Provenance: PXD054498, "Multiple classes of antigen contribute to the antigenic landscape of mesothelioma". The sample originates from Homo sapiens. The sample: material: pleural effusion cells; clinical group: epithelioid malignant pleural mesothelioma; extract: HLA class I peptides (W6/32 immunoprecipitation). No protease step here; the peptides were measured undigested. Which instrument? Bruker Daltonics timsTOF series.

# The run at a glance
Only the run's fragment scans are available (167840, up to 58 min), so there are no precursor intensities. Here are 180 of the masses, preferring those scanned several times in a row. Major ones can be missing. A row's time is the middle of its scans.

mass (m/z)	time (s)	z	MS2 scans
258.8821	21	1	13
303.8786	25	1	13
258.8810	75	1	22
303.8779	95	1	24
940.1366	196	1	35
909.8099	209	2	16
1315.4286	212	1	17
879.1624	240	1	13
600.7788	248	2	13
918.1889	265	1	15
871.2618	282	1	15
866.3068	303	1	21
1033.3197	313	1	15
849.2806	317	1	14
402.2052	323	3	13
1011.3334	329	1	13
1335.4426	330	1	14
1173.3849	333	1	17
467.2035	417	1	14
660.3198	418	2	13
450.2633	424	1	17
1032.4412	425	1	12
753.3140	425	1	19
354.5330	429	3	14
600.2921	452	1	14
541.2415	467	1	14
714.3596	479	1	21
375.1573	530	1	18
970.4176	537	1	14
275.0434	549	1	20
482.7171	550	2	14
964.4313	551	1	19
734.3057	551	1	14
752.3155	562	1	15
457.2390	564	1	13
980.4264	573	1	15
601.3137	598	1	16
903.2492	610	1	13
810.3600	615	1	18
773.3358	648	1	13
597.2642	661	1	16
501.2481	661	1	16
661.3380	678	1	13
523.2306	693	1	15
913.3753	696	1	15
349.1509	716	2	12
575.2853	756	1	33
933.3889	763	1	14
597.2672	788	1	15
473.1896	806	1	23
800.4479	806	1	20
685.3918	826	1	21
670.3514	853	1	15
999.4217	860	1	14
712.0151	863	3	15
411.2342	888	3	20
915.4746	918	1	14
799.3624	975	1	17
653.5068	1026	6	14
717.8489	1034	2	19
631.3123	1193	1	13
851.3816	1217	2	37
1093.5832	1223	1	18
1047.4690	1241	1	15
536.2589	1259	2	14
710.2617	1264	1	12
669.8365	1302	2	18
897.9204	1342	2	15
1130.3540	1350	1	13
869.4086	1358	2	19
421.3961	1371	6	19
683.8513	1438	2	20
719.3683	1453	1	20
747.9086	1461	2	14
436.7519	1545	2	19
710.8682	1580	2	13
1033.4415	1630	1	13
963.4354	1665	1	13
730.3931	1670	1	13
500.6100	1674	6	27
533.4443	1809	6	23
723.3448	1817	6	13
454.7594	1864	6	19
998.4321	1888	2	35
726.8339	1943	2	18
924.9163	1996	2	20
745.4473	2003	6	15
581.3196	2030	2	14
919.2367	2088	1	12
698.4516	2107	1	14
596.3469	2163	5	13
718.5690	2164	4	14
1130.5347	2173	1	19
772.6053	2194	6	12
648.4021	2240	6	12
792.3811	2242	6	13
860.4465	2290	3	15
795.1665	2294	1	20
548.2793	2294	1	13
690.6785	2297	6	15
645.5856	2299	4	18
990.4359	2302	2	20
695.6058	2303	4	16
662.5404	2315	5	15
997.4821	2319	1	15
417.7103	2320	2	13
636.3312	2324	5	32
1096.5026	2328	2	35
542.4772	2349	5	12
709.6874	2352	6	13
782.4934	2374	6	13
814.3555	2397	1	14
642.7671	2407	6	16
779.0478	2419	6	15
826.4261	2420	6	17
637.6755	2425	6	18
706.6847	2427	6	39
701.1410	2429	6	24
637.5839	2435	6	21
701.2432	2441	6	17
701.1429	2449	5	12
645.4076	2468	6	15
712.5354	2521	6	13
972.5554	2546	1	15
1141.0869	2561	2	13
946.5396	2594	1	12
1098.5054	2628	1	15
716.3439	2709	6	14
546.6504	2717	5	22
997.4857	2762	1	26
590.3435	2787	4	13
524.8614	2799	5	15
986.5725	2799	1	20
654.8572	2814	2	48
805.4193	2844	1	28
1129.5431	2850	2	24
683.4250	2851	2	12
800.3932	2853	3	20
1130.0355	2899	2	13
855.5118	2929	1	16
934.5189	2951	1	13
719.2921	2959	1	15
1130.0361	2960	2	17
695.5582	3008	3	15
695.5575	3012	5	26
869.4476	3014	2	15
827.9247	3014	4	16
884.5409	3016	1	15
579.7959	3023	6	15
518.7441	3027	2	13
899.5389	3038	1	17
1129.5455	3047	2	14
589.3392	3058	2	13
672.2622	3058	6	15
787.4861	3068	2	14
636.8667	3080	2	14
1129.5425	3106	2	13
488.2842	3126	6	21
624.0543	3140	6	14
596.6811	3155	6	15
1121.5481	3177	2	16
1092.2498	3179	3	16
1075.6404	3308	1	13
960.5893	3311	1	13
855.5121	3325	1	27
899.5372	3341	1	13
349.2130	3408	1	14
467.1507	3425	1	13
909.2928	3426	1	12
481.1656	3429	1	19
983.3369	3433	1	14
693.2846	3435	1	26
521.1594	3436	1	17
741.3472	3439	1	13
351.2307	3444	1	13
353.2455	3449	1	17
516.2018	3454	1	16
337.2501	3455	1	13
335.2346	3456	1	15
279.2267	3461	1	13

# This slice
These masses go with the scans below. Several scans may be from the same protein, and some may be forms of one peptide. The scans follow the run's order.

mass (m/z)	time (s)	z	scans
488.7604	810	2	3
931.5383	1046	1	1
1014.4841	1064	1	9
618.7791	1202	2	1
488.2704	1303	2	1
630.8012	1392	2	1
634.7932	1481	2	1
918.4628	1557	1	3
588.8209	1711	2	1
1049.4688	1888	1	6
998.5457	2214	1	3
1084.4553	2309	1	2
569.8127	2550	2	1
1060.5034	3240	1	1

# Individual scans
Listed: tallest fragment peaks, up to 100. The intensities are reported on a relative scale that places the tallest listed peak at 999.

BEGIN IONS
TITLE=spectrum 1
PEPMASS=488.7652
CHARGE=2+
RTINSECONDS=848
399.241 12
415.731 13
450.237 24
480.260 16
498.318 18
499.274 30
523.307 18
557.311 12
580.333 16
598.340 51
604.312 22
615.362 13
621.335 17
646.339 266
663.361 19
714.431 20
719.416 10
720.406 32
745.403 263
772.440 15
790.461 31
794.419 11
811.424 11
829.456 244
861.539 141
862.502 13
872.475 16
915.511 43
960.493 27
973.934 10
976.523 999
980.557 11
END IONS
Peak annotations: y4 450.237, y6 663.361, y8 861.539, b6 598.340, b8 811.424, y6-NH3 646.339, y7-NH3 745.403, b6-H2O 580.333, b8-NH3 794.419, parent-NH3^2 480.260, parent 976.523
Peptide matches:
1. DVVGRARGF (high, 99%)
Source protein: Signal peptidase complex catalytic subunit SEC11C (SEC11C, Q9BY50) (or a close relative)

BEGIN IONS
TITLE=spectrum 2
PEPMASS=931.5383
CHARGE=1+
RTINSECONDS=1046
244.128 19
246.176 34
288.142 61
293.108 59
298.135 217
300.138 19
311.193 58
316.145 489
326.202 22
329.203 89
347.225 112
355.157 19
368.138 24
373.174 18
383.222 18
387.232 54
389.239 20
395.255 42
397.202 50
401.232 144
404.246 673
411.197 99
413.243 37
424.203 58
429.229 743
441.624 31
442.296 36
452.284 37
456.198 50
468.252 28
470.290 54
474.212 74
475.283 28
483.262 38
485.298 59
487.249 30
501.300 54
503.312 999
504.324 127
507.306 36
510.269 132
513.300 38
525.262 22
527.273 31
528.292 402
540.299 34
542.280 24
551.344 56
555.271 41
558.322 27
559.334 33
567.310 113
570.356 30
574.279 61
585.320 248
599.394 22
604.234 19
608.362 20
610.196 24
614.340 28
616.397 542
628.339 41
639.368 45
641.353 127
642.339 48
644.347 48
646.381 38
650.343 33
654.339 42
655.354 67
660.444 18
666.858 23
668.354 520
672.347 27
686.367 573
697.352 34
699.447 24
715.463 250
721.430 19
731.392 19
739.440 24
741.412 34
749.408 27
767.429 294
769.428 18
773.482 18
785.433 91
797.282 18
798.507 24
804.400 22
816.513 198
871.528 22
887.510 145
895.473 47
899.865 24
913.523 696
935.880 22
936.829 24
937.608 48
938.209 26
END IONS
Peak annotations: y2 246.176, y3 347.225, y4 404.246, y5 503.312, y6 616.397, y7 715.463, y8 816.513, b3 316.145, b4 429.229, b5 528.292, b6 585.320, b7 686.367, b8 785.433, y5-H2O 485.298, y8-H2O 798.507, b6-H2O 567.310, b7-H2O 668.354, b8-H2O 767.429, a4 401.232, parent-H2O 913.523, y5 13C 504.324
Peptide matches:
1. DTVIVGTVK (high, 99%)
Source protein: Tumor necrosis factor receptor superfamily member 8 (TNFRSF8, P28908)

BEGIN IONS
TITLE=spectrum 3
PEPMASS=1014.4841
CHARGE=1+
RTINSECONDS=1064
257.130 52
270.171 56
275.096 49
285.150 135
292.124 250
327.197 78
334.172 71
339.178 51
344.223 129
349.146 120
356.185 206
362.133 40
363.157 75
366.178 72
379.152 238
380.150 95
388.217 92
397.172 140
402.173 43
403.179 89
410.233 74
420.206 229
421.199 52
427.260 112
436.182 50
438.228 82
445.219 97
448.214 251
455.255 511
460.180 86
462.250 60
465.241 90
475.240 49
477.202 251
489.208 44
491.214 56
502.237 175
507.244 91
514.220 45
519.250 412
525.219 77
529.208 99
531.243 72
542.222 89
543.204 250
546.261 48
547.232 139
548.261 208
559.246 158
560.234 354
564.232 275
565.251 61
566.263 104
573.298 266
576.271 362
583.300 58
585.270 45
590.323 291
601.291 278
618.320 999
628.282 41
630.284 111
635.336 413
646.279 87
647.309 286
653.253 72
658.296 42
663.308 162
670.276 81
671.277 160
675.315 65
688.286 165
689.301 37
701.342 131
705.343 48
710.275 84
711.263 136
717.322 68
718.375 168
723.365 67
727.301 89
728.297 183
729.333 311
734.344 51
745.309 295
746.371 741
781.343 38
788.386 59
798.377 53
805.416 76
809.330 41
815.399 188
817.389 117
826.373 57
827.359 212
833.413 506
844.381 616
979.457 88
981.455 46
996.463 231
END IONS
Peak annotations: y3 397.172, y4 560.234, y5 688.286, y6 745.309, y7 844.381, b3 270.171, b4 327.197, b5 455.255, b6 618.320, b7 746.371, b8 833.413, y3-H2O 379.152, y4-H2O 542.222, y4-NH3 543.204, y5-H2O 670.276, y5-NH3 671.277, y6-H2O 727.301, y6-NH3 728.297, y7-H2O 826.373, y7-NH3 827.359, b5-NH3 438.228, b6-NH3 601.291, b7-NH3 729.333, b8-H2O 815.399, a5 427.260, a6 590.323, a7 718.375, a8 805.416, parent-H2O 996.463, int. VGQ 285.150, int. QY 292.124, int. GQY 349.146, int. VGQY 448.214, int. GQYQ 477.202, y3-H2O 13C 380.150, y5 13C 689.301
Peptide matches:
1. AVVGQYQSY (high, 99%)
Source protein: GDH/6PGL endoplasmic bifunctional protein (H6PD, O95479)

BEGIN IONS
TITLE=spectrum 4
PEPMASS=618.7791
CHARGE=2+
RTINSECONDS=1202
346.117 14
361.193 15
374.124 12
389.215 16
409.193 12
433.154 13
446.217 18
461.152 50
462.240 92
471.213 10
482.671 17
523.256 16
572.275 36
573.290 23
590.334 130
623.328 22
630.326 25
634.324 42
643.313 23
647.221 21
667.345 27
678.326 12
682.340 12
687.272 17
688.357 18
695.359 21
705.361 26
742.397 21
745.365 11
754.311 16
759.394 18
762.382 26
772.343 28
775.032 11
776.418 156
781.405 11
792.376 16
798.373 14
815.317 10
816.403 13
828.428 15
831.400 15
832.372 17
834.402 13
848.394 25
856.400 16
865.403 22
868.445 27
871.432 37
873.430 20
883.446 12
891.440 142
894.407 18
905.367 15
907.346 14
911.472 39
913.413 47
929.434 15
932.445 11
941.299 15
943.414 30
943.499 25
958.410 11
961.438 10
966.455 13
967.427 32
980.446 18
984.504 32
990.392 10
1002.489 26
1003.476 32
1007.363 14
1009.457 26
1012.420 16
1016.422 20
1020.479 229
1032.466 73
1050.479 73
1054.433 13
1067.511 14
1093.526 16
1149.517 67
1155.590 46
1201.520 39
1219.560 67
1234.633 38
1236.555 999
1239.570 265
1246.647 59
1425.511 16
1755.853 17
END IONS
Peak annotations: y2 361.193, y3 462.240, y4 590.334, y5 776.418, y6 891.440, y6^2 446.217, y7 1020.479, y8 1149.517, b3 346.117, b4 461.152, b5 647.221, b8 1032.466, y5-NH3 759.394, y6-H2O 873.430, a4 433.154, parent 1236.555
Peptide matches:
1. SEEDWKTRW (high, 99%)
Source protein: Oxysterol-binding protein-related protein 1 (OSBPL1A, Q9BXW6)

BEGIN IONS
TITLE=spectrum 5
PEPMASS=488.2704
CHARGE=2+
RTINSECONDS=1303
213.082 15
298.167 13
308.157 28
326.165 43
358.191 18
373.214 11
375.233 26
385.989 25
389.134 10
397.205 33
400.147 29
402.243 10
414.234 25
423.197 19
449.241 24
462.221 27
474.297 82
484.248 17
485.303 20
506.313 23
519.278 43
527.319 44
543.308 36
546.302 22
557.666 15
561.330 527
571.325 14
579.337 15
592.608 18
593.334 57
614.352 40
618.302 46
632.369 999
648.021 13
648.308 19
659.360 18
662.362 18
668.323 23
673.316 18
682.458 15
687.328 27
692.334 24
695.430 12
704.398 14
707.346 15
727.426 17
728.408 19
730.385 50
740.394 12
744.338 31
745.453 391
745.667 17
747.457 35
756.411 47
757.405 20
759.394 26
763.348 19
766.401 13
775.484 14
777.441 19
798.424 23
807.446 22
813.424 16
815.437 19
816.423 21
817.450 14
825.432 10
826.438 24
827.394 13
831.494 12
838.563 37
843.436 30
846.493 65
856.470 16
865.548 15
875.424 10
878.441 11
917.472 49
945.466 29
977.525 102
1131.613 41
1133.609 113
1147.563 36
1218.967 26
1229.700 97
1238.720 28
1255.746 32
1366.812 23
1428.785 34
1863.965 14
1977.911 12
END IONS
Peak annotations: y3 375.233, y4 474.297, y5 561.330, y6 632.369, y7 745.453, y8 846.493, b7 757.405, y5-H2O 543.308, y6-H2O 614.352, y7-H2O 727.426, y7-NH3 728.408, b2-H2O 213.082, b3-H2O 326.165, b4-H2O 397.205, b5-H2O 484.248, b7-NH3 740.394, b8-H2O 826.438
Peptide matches:
1. ETIASVRSL (high, 99%)
Source protein: DNA-directed RNA polymerase II subunit RPB4 (POLR2D, O15514)

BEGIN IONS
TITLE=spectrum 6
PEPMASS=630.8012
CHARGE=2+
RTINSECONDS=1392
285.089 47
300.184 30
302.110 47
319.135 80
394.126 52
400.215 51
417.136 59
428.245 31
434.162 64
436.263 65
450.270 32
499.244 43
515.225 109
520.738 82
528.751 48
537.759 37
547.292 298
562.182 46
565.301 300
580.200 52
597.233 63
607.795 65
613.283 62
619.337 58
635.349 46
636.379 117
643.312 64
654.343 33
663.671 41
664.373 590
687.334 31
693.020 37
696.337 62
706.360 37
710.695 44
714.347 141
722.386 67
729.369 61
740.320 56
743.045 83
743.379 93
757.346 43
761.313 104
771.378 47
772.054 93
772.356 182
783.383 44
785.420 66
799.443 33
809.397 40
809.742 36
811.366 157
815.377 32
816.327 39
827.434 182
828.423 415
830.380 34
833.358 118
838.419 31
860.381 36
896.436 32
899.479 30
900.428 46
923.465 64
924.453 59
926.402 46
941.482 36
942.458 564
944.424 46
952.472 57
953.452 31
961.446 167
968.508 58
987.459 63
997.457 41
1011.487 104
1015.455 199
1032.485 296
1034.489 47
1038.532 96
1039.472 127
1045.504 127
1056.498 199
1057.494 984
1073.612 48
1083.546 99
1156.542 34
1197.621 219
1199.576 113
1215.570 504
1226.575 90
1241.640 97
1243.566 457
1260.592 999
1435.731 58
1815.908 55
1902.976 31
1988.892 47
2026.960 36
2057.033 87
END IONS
Peak annotations: y2 319.135, y3 434.162, y4 597.233, y6 833.358, y7 961.446, y8 1032.485, b4 428.245, b5 565.301, b6 664.373, b7 827.434, b8 942.458, b9 1056.498, b9^2 528.751, y2-NH3 302.110, y3-NH3 417.136, y4-NH3 580.200, y6-NH3 816.327, y7-NH3 944.424, y8-NH3 1015.455, b5-H2O 547.292, b8-H2O 924.453, b9-NH3 1039.472, a6 636.379, a7 799.443, parent 1260.592, int. AKHV 436.263, int. HVYD 515.225
Peptide matches:
1. DIAKHVYDNW (high, 99%)
Source protein: Ubiquitin-like protein 3 (UBL3, O95164)

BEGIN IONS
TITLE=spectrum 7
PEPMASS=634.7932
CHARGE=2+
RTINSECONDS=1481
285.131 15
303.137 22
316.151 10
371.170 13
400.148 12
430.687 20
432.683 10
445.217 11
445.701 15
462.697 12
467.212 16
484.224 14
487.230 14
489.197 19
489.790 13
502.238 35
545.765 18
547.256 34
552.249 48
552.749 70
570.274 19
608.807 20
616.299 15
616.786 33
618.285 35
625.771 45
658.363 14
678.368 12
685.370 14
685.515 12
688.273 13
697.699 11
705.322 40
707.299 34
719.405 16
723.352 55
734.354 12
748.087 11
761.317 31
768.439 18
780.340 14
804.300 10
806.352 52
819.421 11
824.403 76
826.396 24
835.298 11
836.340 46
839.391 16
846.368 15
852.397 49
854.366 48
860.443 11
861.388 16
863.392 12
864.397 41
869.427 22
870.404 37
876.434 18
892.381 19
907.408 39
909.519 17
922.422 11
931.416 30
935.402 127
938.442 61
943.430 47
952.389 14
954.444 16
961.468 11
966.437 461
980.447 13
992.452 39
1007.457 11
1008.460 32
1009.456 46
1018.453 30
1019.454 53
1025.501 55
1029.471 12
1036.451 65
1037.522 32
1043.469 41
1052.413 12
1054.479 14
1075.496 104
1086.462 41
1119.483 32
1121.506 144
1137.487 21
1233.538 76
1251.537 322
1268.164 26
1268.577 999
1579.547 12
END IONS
Peak annotations: y2 303.137, y8 1025.501, b4 547.256, b5 618.285, b6 705.322, b7 852.397, b8 966.437, b9^2 552.249, y2-H2O 285.131, y3-NH3 400.148, y7-NH3 861.388, y8-H2O 1007.457, y8-NH3 1008.460, y9-NH3 1137.487, b6-NH3 688.273, b9-NH3 1086.462, a7 824.403, a8 938.442, parent-H2O^2 625.771, parent 1268.577
Peptide matches:
1. NEFRASFNHF (fairly high, 95%)
Source protein: Alpha-actinin-1 (ACTN1, P12814) (or a close relative)

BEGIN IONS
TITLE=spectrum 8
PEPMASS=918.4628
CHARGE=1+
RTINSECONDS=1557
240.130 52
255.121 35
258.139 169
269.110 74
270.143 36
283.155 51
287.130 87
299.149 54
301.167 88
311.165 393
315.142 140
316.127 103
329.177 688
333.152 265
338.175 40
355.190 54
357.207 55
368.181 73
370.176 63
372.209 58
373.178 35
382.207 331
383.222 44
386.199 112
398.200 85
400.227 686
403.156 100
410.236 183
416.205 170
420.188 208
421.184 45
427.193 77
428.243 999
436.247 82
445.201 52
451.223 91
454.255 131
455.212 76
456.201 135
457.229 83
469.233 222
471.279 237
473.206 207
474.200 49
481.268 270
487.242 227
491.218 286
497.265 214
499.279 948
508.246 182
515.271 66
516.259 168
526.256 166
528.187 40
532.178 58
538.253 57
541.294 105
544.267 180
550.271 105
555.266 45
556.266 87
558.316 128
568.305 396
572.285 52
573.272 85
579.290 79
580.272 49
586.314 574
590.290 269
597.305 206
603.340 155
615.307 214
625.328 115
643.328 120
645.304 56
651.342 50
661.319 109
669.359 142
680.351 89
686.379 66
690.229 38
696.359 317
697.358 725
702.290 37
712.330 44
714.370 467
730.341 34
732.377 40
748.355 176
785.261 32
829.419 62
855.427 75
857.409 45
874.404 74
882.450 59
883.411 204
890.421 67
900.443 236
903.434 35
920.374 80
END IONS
Peak annotations: y2 333.152, y3 420.188, y4 491.218, y5 590.290, y6 661.319, y7 748.355, b3 258.139, b4 329.177, b5 428.243, b6 499.279, b7 586.314, b8 714.370, y2-H2O 315.142, y4-H2O 473.206, y4-NH3 474.200, y5-H2O 572.285, y5-NH3 573.272, y7-H2O 730.341, y8-H2O 829.419, b4-H2O 311.165, b5-H2O 410.236, b6-H2O 481.268, b7-H2O 568.305, b8-H2O 696.359, b8-NH3 697.358, a6 471.279, a7 558.316, a8 686.379, parent-H2O 900.443, int. ASQ 287.130, int. VSAV 357.207, int. VASQ 386.199, y3 13C 421.184
Peptide matches:
1. AVSAVASQW (high, 99%)
Source protein: Oxysterol-binding protein-related protein 1 (OSBPL1A, Q9BXW6) (or a close relative)

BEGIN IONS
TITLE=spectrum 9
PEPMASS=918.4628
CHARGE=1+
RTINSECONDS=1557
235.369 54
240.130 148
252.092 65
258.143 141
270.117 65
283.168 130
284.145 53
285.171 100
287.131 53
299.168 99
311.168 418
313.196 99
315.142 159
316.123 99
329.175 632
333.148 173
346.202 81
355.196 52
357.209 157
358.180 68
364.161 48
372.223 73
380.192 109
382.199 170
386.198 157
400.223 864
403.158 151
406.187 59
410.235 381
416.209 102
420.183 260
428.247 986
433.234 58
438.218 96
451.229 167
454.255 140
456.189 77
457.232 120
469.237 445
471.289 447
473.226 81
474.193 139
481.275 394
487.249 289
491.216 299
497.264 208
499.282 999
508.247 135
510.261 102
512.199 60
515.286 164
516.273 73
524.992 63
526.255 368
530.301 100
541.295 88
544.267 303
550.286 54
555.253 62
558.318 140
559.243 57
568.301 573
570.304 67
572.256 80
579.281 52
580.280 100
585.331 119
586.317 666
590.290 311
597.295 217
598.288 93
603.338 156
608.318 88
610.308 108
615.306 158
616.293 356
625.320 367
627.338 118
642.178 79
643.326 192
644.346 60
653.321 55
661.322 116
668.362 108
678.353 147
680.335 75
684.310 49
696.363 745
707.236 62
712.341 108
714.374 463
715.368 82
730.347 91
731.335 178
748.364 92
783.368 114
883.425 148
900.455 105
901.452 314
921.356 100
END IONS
Same precursor as scan 8 and at about the same time. Shared peaks include that scan's b7, b8, y2, y3, y4, y5, y6 and y7.
Peak annotations: y2 333.148, y3 420.183, y4 491.216, y5 590.290, y6 661.322, y7 748.364, b3 258.143, b4 329.175, b5 428.247, b6 499.282, b7 586.317, b8 714.374, y2-H2O 315.142, y4-NH3 474.193, y6-H2O 643.326, y7-H2O 730.347, y7-NH3 731.335, b4-H2O 311.168, b5-H2O 410.235, b6-H2O 481.275, b7-H2O 568.301, b8-H2O 696.363, a6 471.289, a7 558.318, parent-H2O 900.455, parent-NH3 901.452, int. ASQ 287.131, int. VSAV 357.209, int. VASQ 386.198, b8 13C 715.368
Peptide matches:
1. AVSAVASQW (high, 99%)
Source protein: Oxysterol-binding protein-related protein 1 (OSBPL1A, Q9BXW6) (or a close relative)

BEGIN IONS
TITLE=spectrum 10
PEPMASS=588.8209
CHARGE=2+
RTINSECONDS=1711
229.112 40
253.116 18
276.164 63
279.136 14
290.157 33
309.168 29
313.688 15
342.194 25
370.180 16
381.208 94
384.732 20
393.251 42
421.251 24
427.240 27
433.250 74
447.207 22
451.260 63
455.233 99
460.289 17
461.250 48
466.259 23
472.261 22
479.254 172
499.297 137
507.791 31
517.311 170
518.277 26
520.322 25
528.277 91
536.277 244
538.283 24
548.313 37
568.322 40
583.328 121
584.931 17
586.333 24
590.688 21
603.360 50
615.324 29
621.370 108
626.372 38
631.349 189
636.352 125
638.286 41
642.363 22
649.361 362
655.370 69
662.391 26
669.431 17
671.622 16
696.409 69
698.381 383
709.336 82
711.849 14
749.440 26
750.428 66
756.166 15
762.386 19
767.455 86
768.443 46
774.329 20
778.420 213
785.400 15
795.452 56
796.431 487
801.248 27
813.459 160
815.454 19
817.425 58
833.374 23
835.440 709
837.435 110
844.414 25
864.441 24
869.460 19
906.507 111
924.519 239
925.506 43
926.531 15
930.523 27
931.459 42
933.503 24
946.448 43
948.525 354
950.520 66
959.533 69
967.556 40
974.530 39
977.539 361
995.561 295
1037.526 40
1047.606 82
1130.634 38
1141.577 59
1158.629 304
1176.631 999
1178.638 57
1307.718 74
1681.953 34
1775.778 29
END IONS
Peak annotations: y2 253.116, y3 381.208, y4 528.277, y6 698.381, y7 835.440, y8 948.525, y9 1047.606, b2 229.112, b3 342.194, b4 479.254, b5 536.277, b6 649.361, b7 796.431, b8 924.519, b9 995.561, y8-NH3^2 466.259, b4-H2O 461.250, b5-H2O 518.277, b6-H2O 631.349, b7-H2O 778.420, b8-H2O 906.507, b9-H2O 977.539, a4 451.260, a6 621.370, a7 768.443, a9 967.556, parent 1176.631, int. FK 276.164, int. IHGI 421.251, int. HGIF 455.233, int. IFKA 460.289
Peptide matches:
1. EVIHGIFKAY (high, 99%)
Source protein: Transportin-3 (TNPO3, Q9Y5L0)
Probably mixed in: DLIKQYGRW/2 at m/z 589.81, with y5 709.336, y6 837.435, y7 950.520, b8 974.530

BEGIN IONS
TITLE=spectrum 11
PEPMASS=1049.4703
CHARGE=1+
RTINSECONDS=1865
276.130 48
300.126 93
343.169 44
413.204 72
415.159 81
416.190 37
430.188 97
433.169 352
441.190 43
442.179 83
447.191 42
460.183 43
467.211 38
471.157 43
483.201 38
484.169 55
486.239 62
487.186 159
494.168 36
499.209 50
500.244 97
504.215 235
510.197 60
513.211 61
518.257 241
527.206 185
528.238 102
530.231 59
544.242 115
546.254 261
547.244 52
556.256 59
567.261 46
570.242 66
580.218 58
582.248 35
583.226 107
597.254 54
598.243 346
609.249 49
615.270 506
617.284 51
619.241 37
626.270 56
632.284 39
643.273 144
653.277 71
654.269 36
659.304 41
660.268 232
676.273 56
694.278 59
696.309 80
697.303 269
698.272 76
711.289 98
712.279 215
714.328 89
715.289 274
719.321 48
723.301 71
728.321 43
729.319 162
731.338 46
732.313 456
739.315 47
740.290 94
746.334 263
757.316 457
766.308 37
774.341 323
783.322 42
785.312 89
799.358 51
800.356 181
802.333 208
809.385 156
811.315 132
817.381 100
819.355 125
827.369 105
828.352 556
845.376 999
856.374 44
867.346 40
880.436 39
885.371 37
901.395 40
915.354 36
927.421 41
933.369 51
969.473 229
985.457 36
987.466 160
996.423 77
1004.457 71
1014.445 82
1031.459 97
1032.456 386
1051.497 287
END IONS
Peak annotations: y2 276.130, y4 504.215, y5 617.284, y6 732.313, y7 819.355, b4 433.169, b5 546.254, b7 774.341, b8 845.376, y4-NH3 487.186, y6-H2O 714.328, y6-NH3 715.289, y7-NH3 802.333, y8-NH3 901.395, b4-H2O 415.159, b5-H2O 528.238, b6-NH3 643.273, b7-NH3 757.316, b8-H2O 827.369, b8-NH3 828.352, a5 518.257, a7 746.334, a8 817.381, parent-H2O 1031.459, parent-NH3 1032.456, int. NNA 300.126, int. INNA 413.204, int. SDIN 430.188
Peptide matches:
1. MVSDINNAW (high, 99%)
Source protein: Alpha-actinin-1 (ACTN1, P12814)

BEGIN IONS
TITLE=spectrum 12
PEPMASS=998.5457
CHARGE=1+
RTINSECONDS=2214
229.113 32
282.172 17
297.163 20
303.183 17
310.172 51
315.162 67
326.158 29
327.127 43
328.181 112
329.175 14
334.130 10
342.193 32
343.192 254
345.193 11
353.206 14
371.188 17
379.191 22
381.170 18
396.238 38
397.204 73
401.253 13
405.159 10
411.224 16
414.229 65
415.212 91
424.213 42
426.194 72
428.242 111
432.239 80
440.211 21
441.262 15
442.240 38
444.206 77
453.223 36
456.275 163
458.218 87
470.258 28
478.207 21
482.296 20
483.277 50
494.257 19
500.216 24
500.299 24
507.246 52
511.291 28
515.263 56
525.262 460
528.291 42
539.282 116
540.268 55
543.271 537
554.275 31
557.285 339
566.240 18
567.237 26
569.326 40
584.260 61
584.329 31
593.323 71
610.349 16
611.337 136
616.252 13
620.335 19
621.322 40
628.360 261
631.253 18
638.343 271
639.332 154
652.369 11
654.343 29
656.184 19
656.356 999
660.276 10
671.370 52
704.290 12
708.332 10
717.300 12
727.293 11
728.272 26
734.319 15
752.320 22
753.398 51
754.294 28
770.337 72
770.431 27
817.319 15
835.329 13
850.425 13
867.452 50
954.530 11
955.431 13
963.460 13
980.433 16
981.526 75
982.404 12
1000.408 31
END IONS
Peak annotations: y3 343.192, y4 456.275, y5 584.329, y6 671.370, y7 770.431, b2 229.113, b3 328.181, b4 415.212, b5 543.271, b6 656.356, b7 753.398, b8 867.452, y6-NH3 654.343, b4-H2O 397.204, b5-H2O 525.262, b6-H2O 638.343, b6-NH3 639.332, b8-NH3 850.425, a6 628.360, parent-NH3 981.526, int. VSQ 315.162, int. SQI 329.175, int. VVSQ 414.229, int. VSQI 428.242
Peptide matches:
1. EVVSQIPNL (high, 99%)
Source protein: Zinc finger protein 669 (ZNF669, Q96BR6)

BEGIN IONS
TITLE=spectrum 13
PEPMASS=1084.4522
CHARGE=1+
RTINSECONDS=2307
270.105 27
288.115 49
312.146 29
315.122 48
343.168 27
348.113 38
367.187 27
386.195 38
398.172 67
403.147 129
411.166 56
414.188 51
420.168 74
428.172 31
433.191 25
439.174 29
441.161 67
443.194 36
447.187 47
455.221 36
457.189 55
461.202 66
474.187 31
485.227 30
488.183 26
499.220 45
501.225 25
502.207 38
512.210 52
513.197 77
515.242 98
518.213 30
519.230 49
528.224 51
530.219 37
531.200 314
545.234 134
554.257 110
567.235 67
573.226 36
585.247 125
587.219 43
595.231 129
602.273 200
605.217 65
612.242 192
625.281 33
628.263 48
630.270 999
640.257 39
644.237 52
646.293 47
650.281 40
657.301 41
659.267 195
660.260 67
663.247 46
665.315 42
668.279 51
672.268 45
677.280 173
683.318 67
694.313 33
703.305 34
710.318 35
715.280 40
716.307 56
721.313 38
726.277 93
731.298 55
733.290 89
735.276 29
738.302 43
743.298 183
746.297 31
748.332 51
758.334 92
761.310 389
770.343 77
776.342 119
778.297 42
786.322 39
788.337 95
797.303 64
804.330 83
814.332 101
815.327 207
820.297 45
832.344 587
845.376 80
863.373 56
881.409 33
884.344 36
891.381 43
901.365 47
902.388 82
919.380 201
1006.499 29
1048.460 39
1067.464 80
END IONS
Peak annotations: y5 554.257, b3 288.115, b4 403.147, b5 531.200, b6 630.270, b7 761.310, b8 832.344, b9 919.380, b5-H2O 513.197, b7-H2O 743.298, b8-H2O 814.332, b8-NH3 815.327, b9-H2O 901.365, a6 602.273, a9 891.381
Peptide matches:
1. DTADQVMASF (high, 99%)
Source protein: Alpha-actinin-1 (ACTN1, P12814)

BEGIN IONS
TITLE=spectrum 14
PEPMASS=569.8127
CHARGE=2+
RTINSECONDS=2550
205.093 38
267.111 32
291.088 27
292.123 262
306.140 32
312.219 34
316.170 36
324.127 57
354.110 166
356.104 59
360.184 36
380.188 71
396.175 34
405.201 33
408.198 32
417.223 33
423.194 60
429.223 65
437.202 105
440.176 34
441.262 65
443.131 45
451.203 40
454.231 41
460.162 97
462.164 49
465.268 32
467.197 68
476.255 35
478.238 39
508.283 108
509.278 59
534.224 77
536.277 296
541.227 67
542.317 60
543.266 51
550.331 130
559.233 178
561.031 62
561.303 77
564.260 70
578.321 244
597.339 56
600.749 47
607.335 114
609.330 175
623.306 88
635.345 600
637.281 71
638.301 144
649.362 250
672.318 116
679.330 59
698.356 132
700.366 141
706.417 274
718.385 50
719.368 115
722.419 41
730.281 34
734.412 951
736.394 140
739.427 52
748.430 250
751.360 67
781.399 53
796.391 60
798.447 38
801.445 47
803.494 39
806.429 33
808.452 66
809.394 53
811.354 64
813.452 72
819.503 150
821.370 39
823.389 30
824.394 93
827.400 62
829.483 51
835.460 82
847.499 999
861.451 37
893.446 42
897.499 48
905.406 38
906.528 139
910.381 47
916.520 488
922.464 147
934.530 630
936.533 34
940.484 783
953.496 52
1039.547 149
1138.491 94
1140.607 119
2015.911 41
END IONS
Peak annotations: y1 205.093, y2 292.123, y3 405.201, y5 561.303, y6 698.356, y7 827.400, y8 940.484, y9 1039.547, b3 312.219, b4 441.262, b5 578.321, b6 635.345, b7 734.412, b8 847.499, b9 934.530, y7-H2O 809.394, y8-H2O 922.464, b8-H2O 829.483, b9-H2O 916.520, a5 550.331, a7 706.417, a8 819.503, a9 906.528, int. EH 267.111, int. EHG 324.127, int. LEH 380.188, int. EHGV 423.194
Peptide matches:
1. VVLEHGVLSW (high, 99%)
Source protein: Oxysterol-binding protein-related protein 1 (OSBPL1A, Q9BXW6)

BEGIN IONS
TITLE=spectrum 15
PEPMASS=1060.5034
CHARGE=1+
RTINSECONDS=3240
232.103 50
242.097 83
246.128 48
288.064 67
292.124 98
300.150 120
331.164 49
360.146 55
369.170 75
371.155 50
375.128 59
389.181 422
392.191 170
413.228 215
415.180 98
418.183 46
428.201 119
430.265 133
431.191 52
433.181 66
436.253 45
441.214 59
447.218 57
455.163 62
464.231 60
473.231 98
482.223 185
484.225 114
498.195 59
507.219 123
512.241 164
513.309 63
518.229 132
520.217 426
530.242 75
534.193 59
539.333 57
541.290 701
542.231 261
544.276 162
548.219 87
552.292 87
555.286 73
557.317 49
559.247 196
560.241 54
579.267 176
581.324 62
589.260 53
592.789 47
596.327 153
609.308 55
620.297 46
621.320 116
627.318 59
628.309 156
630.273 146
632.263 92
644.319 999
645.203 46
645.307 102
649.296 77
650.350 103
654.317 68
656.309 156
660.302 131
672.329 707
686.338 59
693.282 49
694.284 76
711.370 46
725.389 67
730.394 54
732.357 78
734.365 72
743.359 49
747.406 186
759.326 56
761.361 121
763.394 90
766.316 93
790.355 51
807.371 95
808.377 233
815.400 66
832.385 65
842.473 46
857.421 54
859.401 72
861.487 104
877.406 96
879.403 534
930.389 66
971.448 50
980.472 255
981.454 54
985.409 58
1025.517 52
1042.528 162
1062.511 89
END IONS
Peak annotations: y2 292.124, y3 389.181, y4 520.217, y6 761.361, y7 832.385, b3 300.150, b4 413.228, b5 541.290, b6 672.329, y5-H2O 630.273, y6-H2O 743.359, b6-H2O 654.317
Peptide matches:
1. DLALQMPSW (high, 99%)
Source protein: Transportin-3 (TNPO3, Q9Y5L0)

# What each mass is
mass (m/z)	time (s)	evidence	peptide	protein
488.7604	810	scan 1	DVVGRARGF	SEC11C (or a close relative)
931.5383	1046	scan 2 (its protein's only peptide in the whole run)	DTVIVGTVK	TNFRSF8 (rests on one peptide)
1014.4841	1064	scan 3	AVVGQYQSY	H6PD
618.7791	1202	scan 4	SEEDWKTRW	OSBPL1A
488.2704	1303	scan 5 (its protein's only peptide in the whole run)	ETIASVRSL	POLR2D (rests on one peptide)
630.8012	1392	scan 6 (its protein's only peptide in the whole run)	DIAKHVYDNW	UBL3 (rests on one peptide)
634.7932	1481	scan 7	NEFRASFNHF	ACTN1 (or a close relative)
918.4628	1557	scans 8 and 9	AVSAVASQW	OSBPL1A (or a close relative)
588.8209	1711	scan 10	EVIHGIFKAY	TNPO3
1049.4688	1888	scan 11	MVSDINNAW	ACTN1
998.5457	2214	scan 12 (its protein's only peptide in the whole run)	EVVSQIPNL	ZNF669 (rests on one peptide)
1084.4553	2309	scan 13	DTADQVMASF	ACTN1
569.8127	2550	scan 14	VVLEHGVLSW	OSBPL1A
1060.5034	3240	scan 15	DLALQMPSW	TNPO3

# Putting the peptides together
- Scans 4, 8, 9 and 14: 3 peptides of Oxysterol-binding protein-related protein 1 (OSBPL1A, Q9BXW6). These scans cover residues 256-265, 610-618 and 910-918 of its 950 residues. 1 of the peptides could also come from a close relative.
- Scans 7, 11 and 13: 3 peptides of Alpha-actinin-1 (ACTN1, P12814). These scans cover residues 360-368, 749-758 and 824-833 of its 892 residues. 1 of the peptides could also come from a close relative.
- Scans 10 and 15: 2 peptides of Transportin-3 (TNPO3, Q9Y5L0). These scans cover residues 114-122 and 359-368 of its 923 residues.